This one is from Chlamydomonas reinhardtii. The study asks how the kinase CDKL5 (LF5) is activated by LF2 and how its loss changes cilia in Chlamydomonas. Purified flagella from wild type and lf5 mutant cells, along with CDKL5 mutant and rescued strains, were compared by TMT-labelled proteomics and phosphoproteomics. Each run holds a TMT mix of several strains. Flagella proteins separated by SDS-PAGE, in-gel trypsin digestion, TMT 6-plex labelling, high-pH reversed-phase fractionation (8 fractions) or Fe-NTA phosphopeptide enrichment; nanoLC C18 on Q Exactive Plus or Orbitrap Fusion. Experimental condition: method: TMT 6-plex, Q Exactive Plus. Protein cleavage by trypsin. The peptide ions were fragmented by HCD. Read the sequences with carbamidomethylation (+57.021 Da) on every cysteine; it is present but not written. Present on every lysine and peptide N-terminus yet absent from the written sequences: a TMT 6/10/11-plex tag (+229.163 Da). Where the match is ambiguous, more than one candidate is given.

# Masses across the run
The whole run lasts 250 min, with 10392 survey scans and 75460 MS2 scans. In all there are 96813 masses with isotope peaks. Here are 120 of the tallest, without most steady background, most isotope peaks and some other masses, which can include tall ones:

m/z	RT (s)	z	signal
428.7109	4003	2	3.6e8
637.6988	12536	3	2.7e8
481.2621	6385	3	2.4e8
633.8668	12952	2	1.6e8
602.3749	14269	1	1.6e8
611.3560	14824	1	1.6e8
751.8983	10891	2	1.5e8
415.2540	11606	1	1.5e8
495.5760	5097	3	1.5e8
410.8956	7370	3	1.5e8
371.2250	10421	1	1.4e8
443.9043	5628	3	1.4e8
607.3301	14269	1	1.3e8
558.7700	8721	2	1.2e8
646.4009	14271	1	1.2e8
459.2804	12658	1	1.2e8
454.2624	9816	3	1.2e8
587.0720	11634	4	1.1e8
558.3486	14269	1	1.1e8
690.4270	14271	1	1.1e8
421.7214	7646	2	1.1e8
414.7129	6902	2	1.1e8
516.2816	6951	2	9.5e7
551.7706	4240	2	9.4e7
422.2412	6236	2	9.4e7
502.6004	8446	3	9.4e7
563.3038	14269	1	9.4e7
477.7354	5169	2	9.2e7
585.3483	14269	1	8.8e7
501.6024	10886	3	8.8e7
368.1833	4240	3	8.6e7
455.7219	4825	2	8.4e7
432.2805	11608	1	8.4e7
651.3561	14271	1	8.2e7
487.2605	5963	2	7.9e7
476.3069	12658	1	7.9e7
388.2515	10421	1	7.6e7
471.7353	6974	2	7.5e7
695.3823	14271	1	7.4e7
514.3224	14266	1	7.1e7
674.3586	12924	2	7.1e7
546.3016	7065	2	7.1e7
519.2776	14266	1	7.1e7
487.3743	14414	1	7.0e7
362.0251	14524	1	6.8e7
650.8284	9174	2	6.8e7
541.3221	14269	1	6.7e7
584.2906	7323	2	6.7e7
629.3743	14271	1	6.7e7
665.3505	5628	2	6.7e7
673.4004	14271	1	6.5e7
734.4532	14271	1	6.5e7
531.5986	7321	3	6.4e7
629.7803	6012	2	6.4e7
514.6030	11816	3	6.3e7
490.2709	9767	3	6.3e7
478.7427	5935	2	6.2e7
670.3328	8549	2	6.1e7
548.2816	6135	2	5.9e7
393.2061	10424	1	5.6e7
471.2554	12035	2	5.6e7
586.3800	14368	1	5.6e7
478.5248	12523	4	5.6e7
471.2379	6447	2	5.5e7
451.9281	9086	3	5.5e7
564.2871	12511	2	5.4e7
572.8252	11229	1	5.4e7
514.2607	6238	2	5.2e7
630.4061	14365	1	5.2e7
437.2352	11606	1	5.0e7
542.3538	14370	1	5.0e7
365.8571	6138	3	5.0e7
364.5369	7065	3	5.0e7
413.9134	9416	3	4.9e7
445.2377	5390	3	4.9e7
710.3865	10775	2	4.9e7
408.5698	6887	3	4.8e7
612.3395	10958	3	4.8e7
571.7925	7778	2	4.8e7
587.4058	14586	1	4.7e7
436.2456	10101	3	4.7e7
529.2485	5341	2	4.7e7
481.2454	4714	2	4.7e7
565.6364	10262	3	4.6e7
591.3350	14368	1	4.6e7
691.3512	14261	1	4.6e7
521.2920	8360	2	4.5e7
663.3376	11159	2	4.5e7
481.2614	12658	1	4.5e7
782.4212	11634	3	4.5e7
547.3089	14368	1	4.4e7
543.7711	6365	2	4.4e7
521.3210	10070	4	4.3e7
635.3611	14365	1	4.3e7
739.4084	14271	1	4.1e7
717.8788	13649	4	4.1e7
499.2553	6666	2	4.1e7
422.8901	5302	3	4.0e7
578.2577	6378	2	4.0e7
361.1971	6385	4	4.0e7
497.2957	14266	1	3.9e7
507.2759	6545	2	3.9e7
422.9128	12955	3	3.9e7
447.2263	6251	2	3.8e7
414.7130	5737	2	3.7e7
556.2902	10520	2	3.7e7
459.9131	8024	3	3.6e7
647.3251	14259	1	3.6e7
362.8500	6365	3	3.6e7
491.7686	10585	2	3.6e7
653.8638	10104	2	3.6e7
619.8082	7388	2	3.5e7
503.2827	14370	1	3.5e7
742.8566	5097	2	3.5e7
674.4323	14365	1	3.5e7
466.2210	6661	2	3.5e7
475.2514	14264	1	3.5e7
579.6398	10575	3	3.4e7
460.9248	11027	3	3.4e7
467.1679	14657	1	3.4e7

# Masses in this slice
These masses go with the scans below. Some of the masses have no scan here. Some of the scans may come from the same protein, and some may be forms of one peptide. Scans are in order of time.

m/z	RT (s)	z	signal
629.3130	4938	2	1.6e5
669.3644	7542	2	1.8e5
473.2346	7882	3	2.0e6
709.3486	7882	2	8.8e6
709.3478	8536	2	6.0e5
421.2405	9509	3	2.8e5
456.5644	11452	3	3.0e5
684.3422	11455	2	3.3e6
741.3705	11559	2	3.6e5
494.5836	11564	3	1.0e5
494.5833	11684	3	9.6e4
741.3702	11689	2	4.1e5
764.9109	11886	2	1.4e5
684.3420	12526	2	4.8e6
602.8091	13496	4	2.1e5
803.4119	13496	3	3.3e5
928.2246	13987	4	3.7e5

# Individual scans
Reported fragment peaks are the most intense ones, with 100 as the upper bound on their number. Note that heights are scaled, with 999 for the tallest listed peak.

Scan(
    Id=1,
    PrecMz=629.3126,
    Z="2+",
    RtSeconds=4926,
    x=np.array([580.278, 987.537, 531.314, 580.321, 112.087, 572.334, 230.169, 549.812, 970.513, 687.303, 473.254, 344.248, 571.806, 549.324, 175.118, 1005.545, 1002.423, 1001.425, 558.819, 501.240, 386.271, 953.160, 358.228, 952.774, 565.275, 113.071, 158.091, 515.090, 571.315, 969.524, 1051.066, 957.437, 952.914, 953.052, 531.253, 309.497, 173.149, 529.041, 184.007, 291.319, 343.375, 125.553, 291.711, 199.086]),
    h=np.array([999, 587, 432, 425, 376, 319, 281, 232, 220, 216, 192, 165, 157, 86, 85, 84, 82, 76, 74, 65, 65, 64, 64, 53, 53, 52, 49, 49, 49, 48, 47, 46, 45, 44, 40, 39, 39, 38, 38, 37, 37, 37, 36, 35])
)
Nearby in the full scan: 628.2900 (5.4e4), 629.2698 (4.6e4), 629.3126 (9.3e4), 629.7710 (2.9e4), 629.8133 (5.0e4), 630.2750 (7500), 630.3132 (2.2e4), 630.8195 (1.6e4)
Annotated peaks: -
Best match: not identified

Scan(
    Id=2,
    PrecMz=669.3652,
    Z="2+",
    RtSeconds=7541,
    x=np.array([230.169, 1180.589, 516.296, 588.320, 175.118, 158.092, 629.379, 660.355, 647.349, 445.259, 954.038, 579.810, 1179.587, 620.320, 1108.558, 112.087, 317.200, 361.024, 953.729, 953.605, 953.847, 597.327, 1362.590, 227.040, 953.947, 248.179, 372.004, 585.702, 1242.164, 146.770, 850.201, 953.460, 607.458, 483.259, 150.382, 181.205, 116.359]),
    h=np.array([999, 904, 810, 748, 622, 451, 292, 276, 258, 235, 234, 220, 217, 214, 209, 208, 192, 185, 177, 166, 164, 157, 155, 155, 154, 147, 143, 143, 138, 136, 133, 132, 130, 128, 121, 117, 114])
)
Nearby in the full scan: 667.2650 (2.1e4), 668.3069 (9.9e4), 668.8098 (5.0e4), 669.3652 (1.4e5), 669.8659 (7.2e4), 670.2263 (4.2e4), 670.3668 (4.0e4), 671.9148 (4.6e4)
Annotated peaks: 112.087 -> Imm-R-NH3, 158.092 -> y1-NH3, 175.118 -> y1, 230.169 -> tag ion, 317.200 -> b1, 445.259 -> b2, 516.296 -> b3, 629.379 -> b4, 660.355 -> p-H2O++
Best match: SQAISTSTGTR (prob. 98%)
Source protein: Protein Flattop homolog (CFAP126, A8IVJ1)

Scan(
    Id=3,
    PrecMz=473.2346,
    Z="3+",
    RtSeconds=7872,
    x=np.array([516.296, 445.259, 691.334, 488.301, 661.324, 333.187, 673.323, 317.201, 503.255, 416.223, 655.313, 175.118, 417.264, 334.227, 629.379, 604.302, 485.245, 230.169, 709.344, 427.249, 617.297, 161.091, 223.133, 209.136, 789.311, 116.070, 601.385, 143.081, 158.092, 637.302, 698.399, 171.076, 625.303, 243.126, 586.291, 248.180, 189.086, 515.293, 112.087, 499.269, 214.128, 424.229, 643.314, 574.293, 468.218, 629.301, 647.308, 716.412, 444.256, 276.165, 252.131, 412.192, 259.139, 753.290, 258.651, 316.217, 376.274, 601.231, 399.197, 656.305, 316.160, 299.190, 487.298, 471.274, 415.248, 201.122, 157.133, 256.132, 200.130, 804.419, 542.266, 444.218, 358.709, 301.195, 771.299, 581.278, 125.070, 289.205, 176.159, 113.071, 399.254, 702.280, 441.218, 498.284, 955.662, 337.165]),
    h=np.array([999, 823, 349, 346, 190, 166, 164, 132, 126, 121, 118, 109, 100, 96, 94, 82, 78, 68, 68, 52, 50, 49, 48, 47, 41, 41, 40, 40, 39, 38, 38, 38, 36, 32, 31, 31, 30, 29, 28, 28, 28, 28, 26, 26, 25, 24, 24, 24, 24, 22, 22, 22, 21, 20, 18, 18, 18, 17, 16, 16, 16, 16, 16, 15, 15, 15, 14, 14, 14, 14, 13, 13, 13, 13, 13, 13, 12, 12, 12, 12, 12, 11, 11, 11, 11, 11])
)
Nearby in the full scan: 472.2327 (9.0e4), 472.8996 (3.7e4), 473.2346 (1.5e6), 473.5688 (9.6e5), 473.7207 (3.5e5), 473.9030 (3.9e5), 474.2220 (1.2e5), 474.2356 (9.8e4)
Compared with scan 2, this peptide measures about 79.97 Da heavier. Shared peaks include scan 2's b1, b2, b3, b4 and y1.
Annotated peaks: 112.087 -> Imm-R-NH3, 158.092 -> y1-NH3, 161.091 -> internal ST-CO, 171.076 -> internal ST-H2O, 175.118 -> y1, 189.086 -> internal ST, 201.122 -> internal IS, 230.169 -> tag ion, 252.131 -> y5-H3PO4++, 259.139 -> y2-NH3, 276.165 -> y2, 289.205 -> a1, 316.160 -> y3-NH3, 317.201 -> b1, 333.187 -> y3, 416.223 -> y4-H3PO4, 417.264 -> a2, 427.249 -> b2-H2O, 445.259 -> b2, 488.301 -> a3, 498.284 -> b3-H2O, 499.269 -> b3-NH3, 503.255 -> y5-H3PO4, 516.296 -> b3, 601.231 -> y5, 601.385 -> a4, 604.302 -> y6-H3PO4, 629.379 -> b4, 691.334 -> y7-H3PO4, 698.399 -> b5-H2O, 702.280 -> y6, 709.344 -> p++, 716.412 -> b5, 771.299 -> y7-H2O, 789.311 -> y7, 804.419 -> y8-H3PO4
Best match: SQAISTST[Phospho]GTR (prob. 95%); or SQAISTS[Phospho]TGTR (prob. 5%)
The site of the modification is ambiguous.
Source protein: Protein Flattop homolog (CFAP126, A8IVJ1)

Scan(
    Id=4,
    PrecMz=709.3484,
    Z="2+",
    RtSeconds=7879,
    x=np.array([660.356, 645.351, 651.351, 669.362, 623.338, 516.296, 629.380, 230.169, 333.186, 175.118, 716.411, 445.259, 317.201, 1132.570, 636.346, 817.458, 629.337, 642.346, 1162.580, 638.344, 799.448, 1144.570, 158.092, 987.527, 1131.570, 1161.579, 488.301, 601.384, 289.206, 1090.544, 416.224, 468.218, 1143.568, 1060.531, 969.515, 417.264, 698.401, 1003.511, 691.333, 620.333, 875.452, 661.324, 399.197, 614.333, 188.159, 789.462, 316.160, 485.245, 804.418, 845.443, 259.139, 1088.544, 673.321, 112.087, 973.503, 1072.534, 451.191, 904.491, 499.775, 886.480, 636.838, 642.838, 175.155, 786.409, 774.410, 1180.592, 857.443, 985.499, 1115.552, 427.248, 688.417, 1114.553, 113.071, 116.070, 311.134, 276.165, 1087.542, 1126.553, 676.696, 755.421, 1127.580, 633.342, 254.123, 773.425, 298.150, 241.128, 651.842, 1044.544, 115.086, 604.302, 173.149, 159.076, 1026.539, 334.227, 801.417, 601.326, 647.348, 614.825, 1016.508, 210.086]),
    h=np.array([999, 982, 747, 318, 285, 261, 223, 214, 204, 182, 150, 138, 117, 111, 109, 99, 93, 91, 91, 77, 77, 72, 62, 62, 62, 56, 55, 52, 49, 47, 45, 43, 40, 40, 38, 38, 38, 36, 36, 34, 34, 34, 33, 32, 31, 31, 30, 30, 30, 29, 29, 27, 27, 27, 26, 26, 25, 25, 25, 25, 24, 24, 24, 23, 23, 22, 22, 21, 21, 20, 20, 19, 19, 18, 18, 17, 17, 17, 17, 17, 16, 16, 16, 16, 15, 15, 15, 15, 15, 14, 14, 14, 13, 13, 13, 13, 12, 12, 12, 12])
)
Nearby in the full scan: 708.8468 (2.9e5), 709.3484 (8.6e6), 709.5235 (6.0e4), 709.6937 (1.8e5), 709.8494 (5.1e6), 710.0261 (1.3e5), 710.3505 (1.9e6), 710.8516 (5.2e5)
Same neutral mass as scan 3, at another charge and at about the same time. The peaks in common include scan 3's b1, b2, b3, b4, b5, y1, y2 and y3.
Annotated peaks: 112.087 -> Imm-R-NH3, 158.092 -> y1-NH3, 159.076 -> internal GT, 175.118 -> y1, 230.169 -> tag ion, 259.139 -> y2-NH3, 276.165 -> y2, 289.206 -> a1, 316.160 -> y3-NH3, 317.201 -> b1, 333.186 -> y3, 416.224 -> y4-H3PO4, 417.264 -> a2, 427.248 -> b2-H2O, 445.259 -> b2, 488.301 -> a3, 516.296 -> b3, 601.384 -> a4, 604.302 -> y6-H3PO4, 629.380 -> b4, 660.356 -> p-H3PO4++, 688.417 -> a5, 691.333 -> y7-H3PO4, 698.401 -> b5-H2O, 716.411 -> b5, 789.462 -> a6, 799.448 -> b6-H2O, 804.418 -> y8-H3PO4, 817.458 -> b6, 875.452 -> y9-H3PO4, 886.480 -> b7-H2O, 904.491 -> b7, 987.527 -> b8-H3PO4, 1003.511 -> y10-H3PO4, 1044.544 -> b9-H3PO4
Best match: SQAISTST[Phospho]GTR (prob. 95%)
Source protein: Protein Flattop homolog (CFAP126, A8IVJ1)

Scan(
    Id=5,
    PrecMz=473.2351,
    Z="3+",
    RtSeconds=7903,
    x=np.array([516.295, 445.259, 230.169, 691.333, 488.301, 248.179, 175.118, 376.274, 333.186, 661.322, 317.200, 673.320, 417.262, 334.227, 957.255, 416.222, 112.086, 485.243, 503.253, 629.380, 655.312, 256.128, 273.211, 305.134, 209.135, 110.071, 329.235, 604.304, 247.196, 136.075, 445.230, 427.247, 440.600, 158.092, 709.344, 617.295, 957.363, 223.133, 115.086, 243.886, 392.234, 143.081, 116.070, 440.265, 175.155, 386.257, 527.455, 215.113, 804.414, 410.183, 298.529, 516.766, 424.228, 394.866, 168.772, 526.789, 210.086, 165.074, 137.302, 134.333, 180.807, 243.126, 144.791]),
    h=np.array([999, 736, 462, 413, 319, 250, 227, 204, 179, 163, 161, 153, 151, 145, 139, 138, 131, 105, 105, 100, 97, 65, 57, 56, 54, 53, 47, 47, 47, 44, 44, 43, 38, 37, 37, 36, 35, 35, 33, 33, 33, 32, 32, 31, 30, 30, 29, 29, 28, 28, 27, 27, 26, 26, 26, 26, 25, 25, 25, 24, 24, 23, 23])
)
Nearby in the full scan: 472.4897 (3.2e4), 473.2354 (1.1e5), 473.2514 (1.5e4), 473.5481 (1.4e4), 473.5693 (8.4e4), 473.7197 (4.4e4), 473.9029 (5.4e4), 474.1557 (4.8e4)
Same neutral mass as scan 4, in a different charge state and at about the same time. Shared peaks include that scan's b1, b2, b3, b4, y1 and y3.
Annotated peaks: 112.086 -> Imm-R-NH3, 158.092 -> y1-NH3, 175.118 -> y1, 230.169 -> tag ion, 317.200 -> b1, 333.186 -> y3, 416.222 -> y4-H3PO4, 417.262 -> a2, 427.247 -> b2-H2O, 445.259 -> b2, 488.301 -> a3, 503.253 -> y5-H3PO4, 516.295 -> b3, 604.304 -> y6-H3PO4, 629.380 -> b4, 691.333 -> y7-H3PO4, 709.344 -> p++, 804.414 -> y8-H3PO4
Best match: SQAISTST[Phospho]GTR (prob. 85%); or SQAISTS[Phospho]TGTR (prob. 5%)
The site of the modification is ambiguous.
Source protein: Protein Flattop homolog (CFAP126, A8IVJ1)

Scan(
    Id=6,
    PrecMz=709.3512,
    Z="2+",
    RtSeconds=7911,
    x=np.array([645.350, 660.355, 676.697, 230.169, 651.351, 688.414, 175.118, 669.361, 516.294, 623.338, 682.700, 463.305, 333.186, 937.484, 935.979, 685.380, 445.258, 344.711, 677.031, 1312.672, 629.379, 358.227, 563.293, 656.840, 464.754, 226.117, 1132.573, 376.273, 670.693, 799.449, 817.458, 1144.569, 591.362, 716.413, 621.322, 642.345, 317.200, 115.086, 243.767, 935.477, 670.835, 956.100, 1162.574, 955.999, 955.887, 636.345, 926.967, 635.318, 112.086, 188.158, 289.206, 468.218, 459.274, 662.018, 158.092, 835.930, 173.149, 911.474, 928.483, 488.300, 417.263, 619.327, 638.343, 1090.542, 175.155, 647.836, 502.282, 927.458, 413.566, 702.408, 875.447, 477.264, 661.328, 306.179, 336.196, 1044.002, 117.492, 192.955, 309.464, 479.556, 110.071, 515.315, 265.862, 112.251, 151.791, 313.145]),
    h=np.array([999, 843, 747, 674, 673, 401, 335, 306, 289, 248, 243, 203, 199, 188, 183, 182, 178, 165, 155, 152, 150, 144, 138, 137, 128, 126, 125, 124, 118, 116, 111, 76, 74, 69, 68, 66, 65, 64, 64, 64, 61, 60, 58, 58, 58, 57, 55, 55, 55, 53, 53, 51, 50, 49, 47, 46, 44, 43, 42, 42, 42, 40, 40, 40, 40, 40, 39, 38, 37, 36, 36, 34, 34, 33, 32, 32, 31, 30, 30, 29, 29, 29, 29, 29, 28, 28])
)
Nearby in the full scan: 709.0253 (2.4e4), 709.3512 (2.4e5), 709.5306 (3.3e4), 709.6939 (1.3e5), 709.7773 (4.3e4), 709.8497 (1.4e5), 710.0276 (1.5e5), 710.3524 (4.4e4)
The same neutral mass as scan 5, at another charge and at about the same time. The peaks in common include that scan's b1, b2, b3, b4, y1 and y3.
Annotated peaks: 112.086 -> Imm-R-NH3, 158.092 -> y1-NH3, 175.118 -> y1, 230.169 -> tag ion, 289.206 -> a1, 317.200 -> b1, 333.186 -> y3, 417.263 -> a2, 445.258 -> b2, 488.300 -> a3, 516.294 -> b3, 629.379 -> b4, 660.355 -> p-H3PO4++, 688.414 -> a5, 716.413 -> b5, 799.449 -> b6-H2O, 817.458 -> b6, 875.447 -> y9-H3PO4
Best match: SQAISTST[Phospho]GTR (prob. 60%); or SQAISTS[Phospho]TGTR (prob. 30%); or SQAIST[Phospho]STGTR (prob. 5%)
The site of the modification is ambiguous.
Source protein: Protein Flattop homolog (CFAP126, A8IVJ1)

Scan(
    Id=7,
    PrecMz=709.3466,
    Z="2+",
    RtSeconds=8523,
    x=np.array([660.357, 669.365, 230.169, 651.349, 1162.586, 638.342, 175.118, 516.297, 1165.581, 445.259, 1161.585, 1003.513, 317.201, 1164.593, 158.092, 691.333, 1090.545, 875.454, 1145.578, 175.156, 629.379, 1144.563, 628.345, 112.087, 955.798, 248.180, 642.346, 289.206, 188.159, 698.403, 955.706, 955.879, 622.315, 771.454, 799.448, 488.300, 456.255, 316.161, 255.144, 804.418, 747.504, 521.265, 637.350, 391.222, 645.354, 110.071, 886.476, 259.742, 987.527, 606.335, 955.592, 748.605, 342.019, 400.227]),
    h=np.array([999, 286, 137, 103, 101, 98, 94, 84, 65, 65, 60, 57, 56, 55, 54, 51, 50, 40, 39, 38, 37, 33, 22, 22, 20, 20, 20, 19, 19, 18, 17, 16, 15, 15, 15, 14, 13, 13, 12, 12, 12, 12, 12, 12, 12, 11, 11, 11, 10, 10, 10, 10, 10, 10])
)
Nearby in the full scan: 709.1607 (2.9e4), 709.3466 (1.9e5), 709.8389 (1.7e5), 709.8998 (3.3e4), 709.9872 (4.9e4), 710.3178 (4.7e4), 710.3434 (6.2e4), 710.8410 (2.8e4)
The same neutral mass as scan 3, at another charge, but 11 min later. A modification may sit on another residue here, which would move the fragments between the two sites. Shared peaks include scan 3's b1, b2, b3, b4 and y1.
Annotated peaks: 112.087 -> Imm-R-NH3, 158.092 -> y1-NH3, 175.118 -> y1, 230.169 -> tag ion, 289.206 -> a1, 316.161 -> y3-NH3, 317.201 -> b1, 445.259 -> b2, 488.300 -> a3, 516.297 -> b3, 521.265 -> y5, 622.315 -> y6, 629.379 -> b4, 660.357 -> p-H3PO4++, 691.333 -> y7-H3PO4, 698.403 -> b5-H3PO4, 799.448 -> b6-H3PO4, 804.418 -> y8-H3PO4, 875.454 -> y9-H3PO4, 886.476 -> b7-H3PO4, 987.527 -> b8-H3PO4, 1003.513 -> y10-H3PO4
Best match: SQAIS[Phospho]TSTGTR (prob. 98%)
Source protein: Protein Flattop homolog (CFAP126, A8IVJ1)

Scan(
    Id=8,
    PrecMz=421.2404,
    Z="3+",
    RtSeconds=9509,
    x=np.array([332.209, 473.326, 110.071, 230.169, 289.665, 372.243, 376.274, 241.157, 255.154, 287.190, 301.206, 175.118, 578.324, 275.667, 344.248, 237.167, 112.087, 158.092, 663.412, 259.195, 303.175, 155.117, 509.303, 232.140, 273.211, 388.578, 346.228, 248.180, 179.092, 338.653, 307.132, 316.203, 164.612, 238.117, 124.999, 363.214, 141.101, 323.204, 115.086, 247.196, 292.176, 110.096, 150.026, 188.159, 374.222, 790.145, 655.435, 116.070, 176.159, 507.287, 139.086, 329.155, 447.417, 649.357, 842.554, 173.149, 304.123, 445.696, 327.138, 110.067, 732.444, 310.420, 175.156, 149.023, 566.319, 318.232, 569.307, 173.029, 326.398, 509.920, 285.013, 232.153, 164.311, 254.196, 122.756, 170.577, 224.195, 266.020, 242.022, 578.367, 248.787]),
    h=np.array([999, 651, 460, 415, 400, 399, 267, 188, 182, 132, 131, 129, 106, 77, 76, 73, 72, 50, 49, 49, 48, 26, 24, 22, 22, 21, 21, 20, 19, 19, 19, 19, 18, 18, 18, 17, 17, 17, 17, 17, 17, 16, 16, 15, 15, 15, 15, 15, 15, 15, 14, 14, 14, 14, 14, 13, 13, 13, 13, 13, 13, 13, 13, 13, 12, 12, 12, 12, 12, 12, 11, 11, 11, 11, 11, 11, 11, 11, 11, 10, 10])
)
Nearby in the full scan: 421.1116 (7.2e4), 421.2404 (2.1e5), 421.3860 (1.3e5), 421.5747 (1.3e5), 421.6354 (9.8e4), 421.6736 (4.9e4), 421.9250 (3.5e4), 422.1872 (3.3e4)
Annotated peaks: 110.071 -> Imm-H, 230.169 -> tag ion, 237.167 -> y2++, 255.154 -> b3++, 273.211 -> a1, 289.665 -> b4-H3PO4++, 301.206 -> b1, 338.653 -> b4++, 344.248 -> a2, 372.243 -> b2, 376.274 -> y1, 388.578 -> p-H3PO4+++, 473.326 -> y2, 509.303 -> b3, 578.324 -> b4-H3PO4, 655.435 -> y4-H3PO4
Best match: AAHS[Phospho]LPK (prob. 98%)
Source protein: non-specific serine/threonine protein kinase (CHLRE_11g477000v5, A0A2K3D8F8)

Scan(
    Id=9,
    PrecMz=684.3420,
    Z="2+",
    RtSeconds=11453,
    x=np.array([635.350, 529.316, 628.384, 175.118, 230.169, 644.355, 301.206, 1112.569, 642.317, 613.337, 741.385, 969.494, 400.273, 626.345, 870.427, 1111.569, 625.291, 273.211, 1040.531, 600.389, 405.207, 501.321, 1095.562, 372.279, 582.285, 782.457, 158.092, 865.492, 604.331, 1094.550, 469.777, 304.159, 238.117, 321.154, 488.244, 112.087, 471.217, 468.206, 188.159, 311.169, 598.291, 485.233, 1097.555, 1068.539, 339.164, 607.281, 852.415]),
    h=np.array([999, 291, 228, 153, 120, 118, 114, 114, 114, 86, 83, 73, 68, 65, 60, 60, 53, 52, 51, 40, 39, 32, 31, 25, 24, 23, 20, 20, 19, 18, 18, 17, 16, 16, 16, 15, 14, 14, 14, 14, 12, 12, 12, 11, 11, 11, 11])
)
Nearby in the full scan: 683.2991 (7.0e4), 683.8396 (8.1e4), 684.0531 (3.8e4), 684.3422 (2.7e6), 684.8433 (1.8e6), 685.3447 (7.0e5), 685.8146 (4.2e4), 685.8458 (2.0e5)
Annotated peaks: 112.087 -> Imm-R-NH3, 158.092 -> y1-NH3, 175.118 -> y1, 230.169 -> tag ion, 273.211 -> a1, 301.206 -> b1, 304.159 -> y2, 372.279 -> a2, 400.273 -> b2, 405.207 -> y3, 488.244 -> y4-H3PO4, 501.321 -> a3, 529.316 -> b3, 600.389 -> a4, 628.384 -> b4, 635.350 -> p-H3PO4++, 642.317 -> y6-H3PO4, 741.385 -> y7-H3PO4, 782.457 -> b6, 865.492 -> b7-H3PO4, 870.427 -> y8-H3PO4, 969.494 -> y9-H3PO4
Best match: AVEVPGT[Phospho]TER (prob. 95%)
Source protein: Protein Flattop homolog (CFAP126, A8IVJ1)

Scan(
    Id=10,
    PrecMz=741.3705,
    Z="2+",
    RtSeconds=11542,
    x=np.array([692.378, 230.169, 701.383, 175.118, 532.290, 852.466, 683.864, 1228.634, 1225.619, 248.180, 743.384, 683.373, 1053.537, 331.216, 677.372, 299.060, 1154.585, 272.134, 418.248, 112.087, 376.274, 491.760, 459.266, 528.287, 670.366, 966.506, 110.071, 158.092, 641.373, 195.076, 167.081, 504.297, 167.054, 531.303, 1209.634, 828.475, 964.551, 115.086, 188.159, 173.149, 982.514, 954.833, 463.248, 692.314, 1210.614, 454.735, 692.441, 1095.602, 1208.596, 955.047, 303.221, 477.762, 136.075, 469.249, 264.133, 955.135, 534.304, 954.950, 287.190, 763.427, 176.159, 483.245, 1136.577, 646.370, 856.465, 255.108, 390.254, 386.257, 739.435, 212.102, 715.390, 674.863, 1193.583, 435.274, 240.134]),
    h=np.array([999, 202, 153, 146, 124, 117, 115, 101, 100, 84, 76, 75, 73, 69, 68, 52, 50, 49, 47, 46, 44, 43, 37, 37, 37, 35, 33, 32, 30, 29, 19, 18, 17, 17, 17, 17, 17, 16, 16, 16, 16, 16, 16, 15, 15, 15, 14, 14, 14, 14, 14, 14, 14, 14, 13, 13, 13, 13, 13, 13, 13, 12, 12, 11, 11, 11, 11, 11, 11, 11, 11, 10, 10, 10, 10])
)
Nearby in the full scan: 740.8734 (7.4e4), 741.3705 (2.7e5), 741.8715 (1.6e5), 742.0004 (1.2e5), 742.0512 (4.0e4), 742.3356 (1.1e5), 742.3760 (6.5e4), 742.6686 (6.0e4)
Annotated peaks: 112.087 -> Imm-R-NH3, 158.092 -> y1-NH3, 175.118 -> y1, 212.102 -> internal NP, 230.169 -> tag ion, 272.134 -> y2-NH3, 303.221 -> a1, 331.216 -> b1, 390.254 -> a2, 418.248 -> b2, 459.266 -> y4, 504.297 -> a3, 528.287 -> y5-H3PO4, 532.290 -> b3, 641.373 -> y6-H3PO4, 692.378 -> p-H3PO4++, 715.390 -> a5, 743.384 -> b5, 828.475 -> a6, 852.466 -> y8-H3PO4, 856.465 -> b6, 966.506 -> y9-H3PO4, 982.514 -> b8-H3PO4, 1053.537 -> y10-H3PO4, 1095.602 -> b9-H3PO4, 1209.634 -> b10-H3PO4
Best match: TSNPNLS[Phospho]GINR (prob. 99%)
Source protein: Uncharacterized protein (CHLRE_17g702250v5, A0A2K3CP03)

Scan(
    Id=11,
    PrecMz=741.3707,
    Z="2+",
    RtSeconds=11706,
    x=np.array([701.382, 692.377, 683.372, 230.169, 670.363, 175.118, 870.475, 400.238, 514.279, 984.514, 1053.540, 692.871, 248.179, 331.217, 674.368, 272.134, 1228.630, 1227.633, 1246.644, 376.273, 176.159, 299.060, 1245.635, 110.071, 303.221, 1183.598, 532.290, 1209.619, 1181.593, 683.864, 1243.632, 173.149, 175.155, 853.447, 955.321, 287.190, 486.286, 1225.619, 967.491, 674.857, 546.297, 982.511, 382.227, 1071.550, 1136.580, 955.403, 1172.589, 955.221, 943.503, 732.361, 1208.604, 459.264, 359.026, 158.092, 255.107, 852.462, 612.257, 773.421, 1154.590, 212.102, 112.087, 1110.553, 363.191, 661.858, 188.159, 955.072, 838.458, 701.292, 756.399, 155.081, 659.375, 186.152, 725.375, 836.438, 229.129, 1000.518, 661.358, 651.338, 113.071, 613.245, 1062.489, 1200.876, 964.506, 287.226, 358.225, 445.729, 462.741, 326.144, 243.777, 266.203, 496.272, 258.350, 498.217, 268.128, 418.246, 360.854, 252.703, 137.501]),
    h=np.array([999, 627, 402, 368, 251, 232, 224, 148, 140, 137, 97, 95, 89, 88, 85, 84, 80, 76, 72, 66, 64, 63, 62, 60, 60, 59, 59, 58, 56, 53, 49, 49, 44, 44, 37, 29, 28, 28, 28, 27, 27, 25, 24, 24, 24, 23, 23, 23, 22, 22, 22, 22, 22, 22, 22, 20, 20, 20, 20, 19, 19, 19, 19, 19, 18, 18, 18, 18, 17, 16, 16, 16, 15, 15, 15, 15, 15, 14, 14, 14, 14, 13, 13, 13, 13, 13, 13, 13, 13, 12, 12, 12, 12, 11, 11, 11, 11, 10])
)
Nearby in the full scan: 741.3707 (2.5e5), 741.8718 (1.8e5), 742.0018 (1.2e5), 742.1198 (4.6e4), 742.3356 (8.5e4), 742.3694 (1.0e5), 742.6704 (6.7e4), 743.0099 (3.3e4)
Same precursor as scan 10, but 3 min later. A modification may sit on another residue here, which would move the fragments between the two sites. Shared peaks include that scan's b1, y1 and y4.
Annotated peaks: 112.087 -> Imm-R-NH3, 158.092 -> y1-NH3, 175.118 -> y1, 230.169 -> tag ion, 272.134 -> y2-NH3, 303.221 -> a1, 326.144 -> internal NPN, 331.217 -> b1, 400.238 -> b2-H3PO4, 459.264 -> y4, 498.217 -> b2, 514.279 -> b3-H3PO4, 546.297 -> y5, 612.257 -> b3, 659.375 -> y6, 692.377 -> p-H3PO4++, 725.375 -> b5-H3PO4, 732.361 -> p-H2O++, 756.399 -> y7-NH3, 773.421 -> y7, 838.458 -> b6-H3PO4, 852.462 -> y8-H2O, 853.447 -> y8-NH3, 870.475 -> y8, 967.491 -> y9-NH3, 982.511 -> b8-H3PO4, 984.514 -> y9, 1053.540 -> y10-H3PO4, 1062.489 -> b8-H2O
Best match: TS[Phospho]NPNLSGINR (prob. 98%)
Source protein: Uncharacterized protein (CHLRE_17g702250v5, A0A2K3CP03)

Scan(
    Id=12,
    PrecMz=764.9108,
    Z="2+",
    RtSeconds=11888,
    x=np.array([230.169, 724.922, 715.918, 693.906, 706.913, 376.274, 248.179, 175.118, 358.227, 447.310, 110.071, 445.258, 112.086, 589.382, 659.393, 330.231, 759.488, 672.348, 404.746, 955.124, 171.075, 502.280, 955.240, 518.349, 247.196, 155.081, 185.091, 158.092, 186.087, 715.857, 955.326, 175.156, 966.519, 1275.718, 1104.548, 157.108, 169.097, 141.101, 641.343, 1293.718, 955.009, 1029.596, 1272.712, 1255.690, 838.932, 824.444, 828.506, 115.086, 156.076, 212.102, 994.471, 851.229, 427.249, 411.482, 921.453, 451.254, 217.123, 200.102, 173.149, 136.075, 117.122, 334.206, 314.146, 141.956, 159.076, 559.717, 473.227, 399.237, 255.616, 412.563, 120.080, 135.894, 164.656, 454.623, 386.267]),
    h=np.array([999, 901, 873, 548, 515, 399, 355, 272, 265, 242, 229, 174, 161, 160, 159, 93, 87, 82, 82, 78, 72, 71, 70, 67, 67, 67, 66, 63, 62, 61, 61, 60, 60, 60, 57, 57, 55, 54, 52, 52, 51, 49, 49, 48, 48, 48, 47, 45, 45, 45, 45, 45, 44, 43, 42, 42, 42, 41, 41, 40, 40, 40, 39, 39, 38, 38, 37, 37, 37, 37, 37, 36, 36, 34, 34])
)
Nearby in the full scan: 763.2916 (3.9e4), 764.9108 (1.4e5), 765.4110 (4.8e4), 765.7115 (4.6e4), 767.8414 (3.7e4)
Annotated peaks: 230.169 -> tag ion, 330.231 -> a1, 358.227 -> b1, 376.274 -> y1, 427.249 -> b2-H2O, 445.258 -> b2, 447.310 -> y2, 502.280 -> b3, 518.349 -> y3, 589.382 -> y4, 672.348 -> b5-H3PO4, 715.918 -> p-H3PO4++, 759.488 -> y6, 828.506 -> y7-H3PO4
Best match: QSGTS[Phospho]GLAAAK (prob. 80%); or QSGT[Phospho]SGLAAAK (prob. 20%)
The site of the modification is ambiguous.
Source protein: Uncharacterized protein (CHLRE_17g702250v5, A0A2K3CP03)

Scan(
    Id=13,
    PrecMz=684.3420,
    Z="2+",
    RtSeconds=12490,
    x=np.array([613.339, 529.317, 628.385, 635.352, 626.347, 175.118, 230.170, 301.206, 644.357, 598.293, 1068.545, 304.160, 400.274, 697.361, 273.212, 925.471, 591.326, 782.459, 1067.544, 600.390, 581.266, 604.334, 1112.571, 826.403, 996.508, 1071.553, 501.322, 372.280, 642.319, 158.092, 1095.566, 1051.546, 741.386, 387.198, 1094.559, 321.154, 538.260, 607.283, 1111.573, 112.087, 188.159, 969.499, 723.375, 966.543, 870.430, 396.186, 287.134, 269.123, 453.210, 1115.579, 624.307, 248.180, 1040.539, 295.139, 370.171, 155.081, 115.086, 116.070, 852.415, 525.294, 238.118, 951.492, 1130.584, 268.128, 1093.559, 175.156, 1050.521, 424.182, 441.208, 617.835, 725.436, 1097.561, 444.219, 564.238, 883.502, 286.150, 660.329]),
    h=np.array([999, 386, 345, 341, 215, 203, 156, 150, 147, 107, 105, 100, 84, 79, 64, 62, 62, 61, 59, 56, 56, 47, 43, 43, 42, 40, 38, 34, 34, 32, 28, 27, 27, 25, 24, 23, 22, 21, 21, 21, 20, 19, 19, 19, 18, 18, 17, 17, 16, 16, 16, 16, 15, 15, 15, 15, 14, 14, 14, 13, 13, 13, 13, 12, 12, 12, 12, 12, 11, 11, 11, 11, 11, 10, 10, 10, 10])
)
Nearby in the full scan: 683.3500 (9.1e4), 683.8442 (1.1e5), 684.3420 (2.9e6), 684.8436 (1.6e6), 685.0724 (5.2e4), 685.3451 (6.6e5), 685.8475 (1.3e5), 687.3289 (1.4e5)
The same precursor as scan 9, but 17 min later. A modification may sit on another residue here, which would move the fragments between the two sites. Recurring here: scan 9's b1, b2, b3, b4, b6, y1 and y2.
Annotated peaks: 112.087 -> Imm-R-NH3, 155.081 -> internal PG, 158.092 -> y1-NH3, 175.118 -> y1, 230.170 -> tag ion, 273.212 -> a1, 286.150 -> y2-H2O, 287.134 -> y2-NH3, 301.206 -> b1, 304.160 -> y2, 372.280 -> a2, 387.198 -> y3-H3PO4, 400.274 -> b2, 501.322 -> a3, 529.317 -> b3, 600.390 -> a4, 628.385 -> b4, 635.352 -> p-H3PO4++, 642.319 -> y6-H3PO4, 725.436 -> b5, 741.386 -> y7-H3PO4, 782.459 -> b6, 870.430 -> y8-H3PO4, 883.502 -> b7, 966.543 -> b8-H3PO4, 969.499 -> y9-H3PO4
Best match: AVEVPGTT[Phospho]ER (prob. 98%)
Source protein: Protein Flattop homolog (CFAP126, A8IVJ1)

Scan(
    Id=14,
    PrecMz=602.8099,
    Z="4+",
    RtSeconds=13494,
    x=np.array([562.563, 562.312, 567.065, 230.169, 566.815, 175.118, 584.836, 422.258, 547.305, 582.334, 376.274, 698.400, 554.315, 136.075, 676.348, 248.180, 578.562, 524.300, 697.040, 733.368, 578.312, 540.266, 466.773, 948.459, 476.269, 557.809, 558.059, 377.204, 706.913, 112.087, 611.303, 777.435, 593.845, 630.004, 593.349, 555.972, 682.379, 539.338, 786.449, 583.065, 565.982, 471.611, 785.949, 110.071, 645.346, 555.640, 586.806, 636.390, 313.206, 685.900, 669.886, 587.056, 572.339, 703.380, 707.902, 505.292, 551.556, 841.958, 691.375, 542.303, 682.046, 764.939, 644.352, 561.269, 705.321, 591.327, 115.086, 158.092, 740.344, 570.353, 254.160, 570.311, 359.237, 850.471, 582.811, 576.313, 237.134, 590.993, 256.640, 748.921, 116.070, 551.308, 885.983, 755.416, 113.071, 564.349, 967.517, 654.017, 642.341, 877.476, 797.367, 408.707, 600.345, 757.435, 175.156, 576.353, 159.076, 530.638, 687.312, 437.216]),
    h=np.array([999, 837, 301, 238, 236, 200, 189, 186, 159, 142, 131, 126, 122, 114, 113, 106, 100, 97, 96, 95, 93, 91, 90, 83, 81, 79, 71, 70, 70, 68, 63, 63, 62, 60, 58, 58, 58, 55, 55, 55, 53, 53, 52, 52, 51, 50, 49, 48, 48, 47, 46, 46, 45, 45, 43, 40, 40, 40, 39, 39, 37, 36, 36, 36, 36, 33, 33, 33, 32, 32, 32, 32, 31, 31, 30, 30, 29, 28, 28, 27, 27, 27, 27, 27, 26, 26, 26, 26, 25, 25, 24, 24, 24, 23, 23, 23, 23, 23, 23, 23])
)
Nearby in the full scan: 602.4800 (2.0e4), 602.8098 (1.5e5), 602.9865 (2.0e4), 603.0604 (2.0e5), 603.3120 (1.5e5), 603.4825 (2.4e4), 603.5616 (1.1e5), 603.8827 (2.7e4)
Annotated peaks: 112.087 -> Imm-R-NH3, 136.075 -> Imm-Y, 158.092 -> y1-NH3, 175.118 -> y1, 230.169 -> tag ion, 359.237 -> y3, 377.204 -> b1, 466.773 -> y9-H3PO4++, 476.269 -> b2-CH4SO, 540.266 -> b2, 547.305 -> b3-CH4SO, 578.312 -> p-H3PO4++++, 578.562 -> p-H3PO4++++ iso1, 582.334 -> y6-H3PO4, 586.806 -> p-CH4SO++++, 587.056 -> p-CH4SO++++ iso1, 593.349 -> y11-H3PO4++, 611.303 -> b3, 642.341 -> y11++, 676.348 -> b4-CH4SO, 706.913 -> y14-H3PO4++, 733.368 -> b5-CH4SO, 740.344 -> b4, 757.435 -> y15-H3PO4++, 785.949 -> y16-H3PO4++, 786.449 -> y16-H3PO4++ iso1, 797.367 -> b5, 850.471 -> y17-H3PO4++, 885.983 -> y18-H3PO4++, 948.459 -> b8-CH4SO, 967.517 -> y19-H3PO4++
Best match: M[Oxidation]YAEGTGGLPRPPRPGS[Phospho]ALR (prob. 99%)
Source protein: Uncharacterized protein (CHLRE_16g681301v5, A0A2K3CU25)

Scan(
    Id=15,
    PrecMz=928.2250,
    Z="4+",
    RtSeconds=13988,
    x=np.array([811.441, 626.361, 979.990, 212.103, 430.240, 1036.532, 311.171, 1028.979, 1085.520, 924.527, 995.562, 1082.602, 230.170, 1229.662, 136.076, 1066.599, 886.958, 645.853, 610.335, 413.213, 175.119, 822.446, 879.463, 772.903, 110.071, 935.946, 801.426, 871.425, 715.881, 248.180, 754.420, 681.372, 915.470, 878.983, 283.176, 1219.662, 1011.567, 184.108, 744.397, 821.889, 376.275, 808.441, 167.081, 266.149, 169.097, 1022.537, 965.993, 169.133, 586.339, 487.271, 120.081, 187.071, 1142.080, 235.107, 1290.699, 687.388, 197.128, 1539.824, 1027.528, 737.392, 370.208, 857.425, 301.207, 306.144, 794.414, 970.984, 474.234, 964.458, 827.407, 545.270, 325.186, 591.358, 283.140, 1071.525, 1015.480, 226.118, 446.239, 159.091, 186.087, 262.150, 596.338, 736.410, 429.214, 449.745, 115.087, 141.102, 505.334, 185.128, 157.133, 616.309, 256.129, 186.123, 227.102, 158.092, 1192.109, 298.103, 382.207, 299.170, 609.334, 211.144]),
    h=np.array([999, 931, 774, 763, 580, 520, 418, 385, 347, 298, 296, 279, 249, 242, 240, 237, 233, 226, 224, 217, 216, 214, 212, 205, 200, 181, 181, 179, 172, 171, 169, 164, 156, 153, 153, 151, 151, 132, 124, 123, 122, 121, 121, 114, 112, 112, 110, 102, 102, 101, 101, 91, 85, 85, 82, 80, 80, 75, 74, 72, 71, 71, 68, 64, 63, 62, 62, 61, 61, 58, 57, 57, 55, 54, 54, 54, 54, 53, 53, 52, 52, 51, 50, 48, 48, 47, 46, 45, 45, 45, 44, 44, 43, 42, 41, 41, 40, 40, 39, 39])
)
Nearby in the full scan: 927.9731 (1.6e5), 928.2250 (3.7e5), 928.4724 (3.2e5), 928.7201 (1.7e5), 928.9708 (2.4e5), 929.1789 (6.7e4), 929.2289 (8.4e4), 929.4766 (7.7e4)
Annotated peaks: -
Best match: not identified

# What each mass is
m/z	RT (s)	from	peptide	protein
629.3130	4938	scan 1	unknown	-
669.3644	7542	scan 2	SQAISTSTGTR	CFAP126
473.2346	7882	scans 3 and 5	SQAISTST[Phospho]GTR (site uncertain)	CFAP126
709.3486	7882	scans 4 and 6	SQAISTST[Phospho]GTR	CFAP126
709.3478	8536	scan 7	SQAIS[Phospho]TSTGTR	CFAP126
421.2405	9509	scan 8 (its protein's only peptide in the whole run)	AAHS[Phospho]LPK	non-specific serine/threonine protein kinase (A0A2K3D8F8) (rests on one peptide)
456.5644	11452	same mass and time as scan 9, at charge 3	AVEVPGT[Phospho]TER	CFAP126
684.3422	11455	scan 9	AVEVPGT[Phospho]TER	CFAP126
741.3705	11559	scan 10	TSNPNLS[Phospho]GINR	Uncharacterized protein (A0A2K3CP03)
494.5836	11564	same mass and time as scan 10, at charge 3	TSNPNLS[Phospho]GINR	Uncharacterized protein (A0A2K3CP03)
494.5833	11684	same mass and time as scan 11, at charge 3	TS[Phospho]NPNLSGINR	Uncharacterized protein (A0A2K3CP03)
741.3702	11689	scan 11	TS[Phospho]NPNLSGINR	Uncharacterized protein (A0A2K3CP03)
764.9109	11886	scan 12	QSGTS[Phospho]GLAAAK (site uncertain)	Uncharacterized protein (A0A2K3CP03)
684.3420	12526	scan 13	AVEVPGTT[Phospho]ER	CFAP126
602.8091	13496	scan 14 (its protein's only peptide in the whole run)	M[Oxidation]YAEGTGGLPRPPRPGS[Phospho]ALR	Uncharacterized protein (A0A2K3CU25) (rests on one peptide)
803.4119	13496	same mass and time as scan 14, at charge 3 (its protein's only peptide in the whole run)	M[Oxidation]YAEGTGGLPRPPRPGS[Phospho]ALR	Uncharacterized protein (A0A2K3CU25) (rests on one peptide)
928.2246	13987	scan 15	unknown	-

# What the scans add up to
- Scans 2, 3, 4, 5, 6, 7, 9 and 13: 2 peptides of Protein Flattop homolog (CFAP126, A8IVJ1). These scans cover residues 30-40 and 123-132 of its 137 residues.
- Scans 10, 11 and 12: 2 peptides of Uncharacterized protein (CHLRE_17g702250v5, A0A2K3CP03). These scans cover residues 18-28 and 813-823 of its 1206 residues.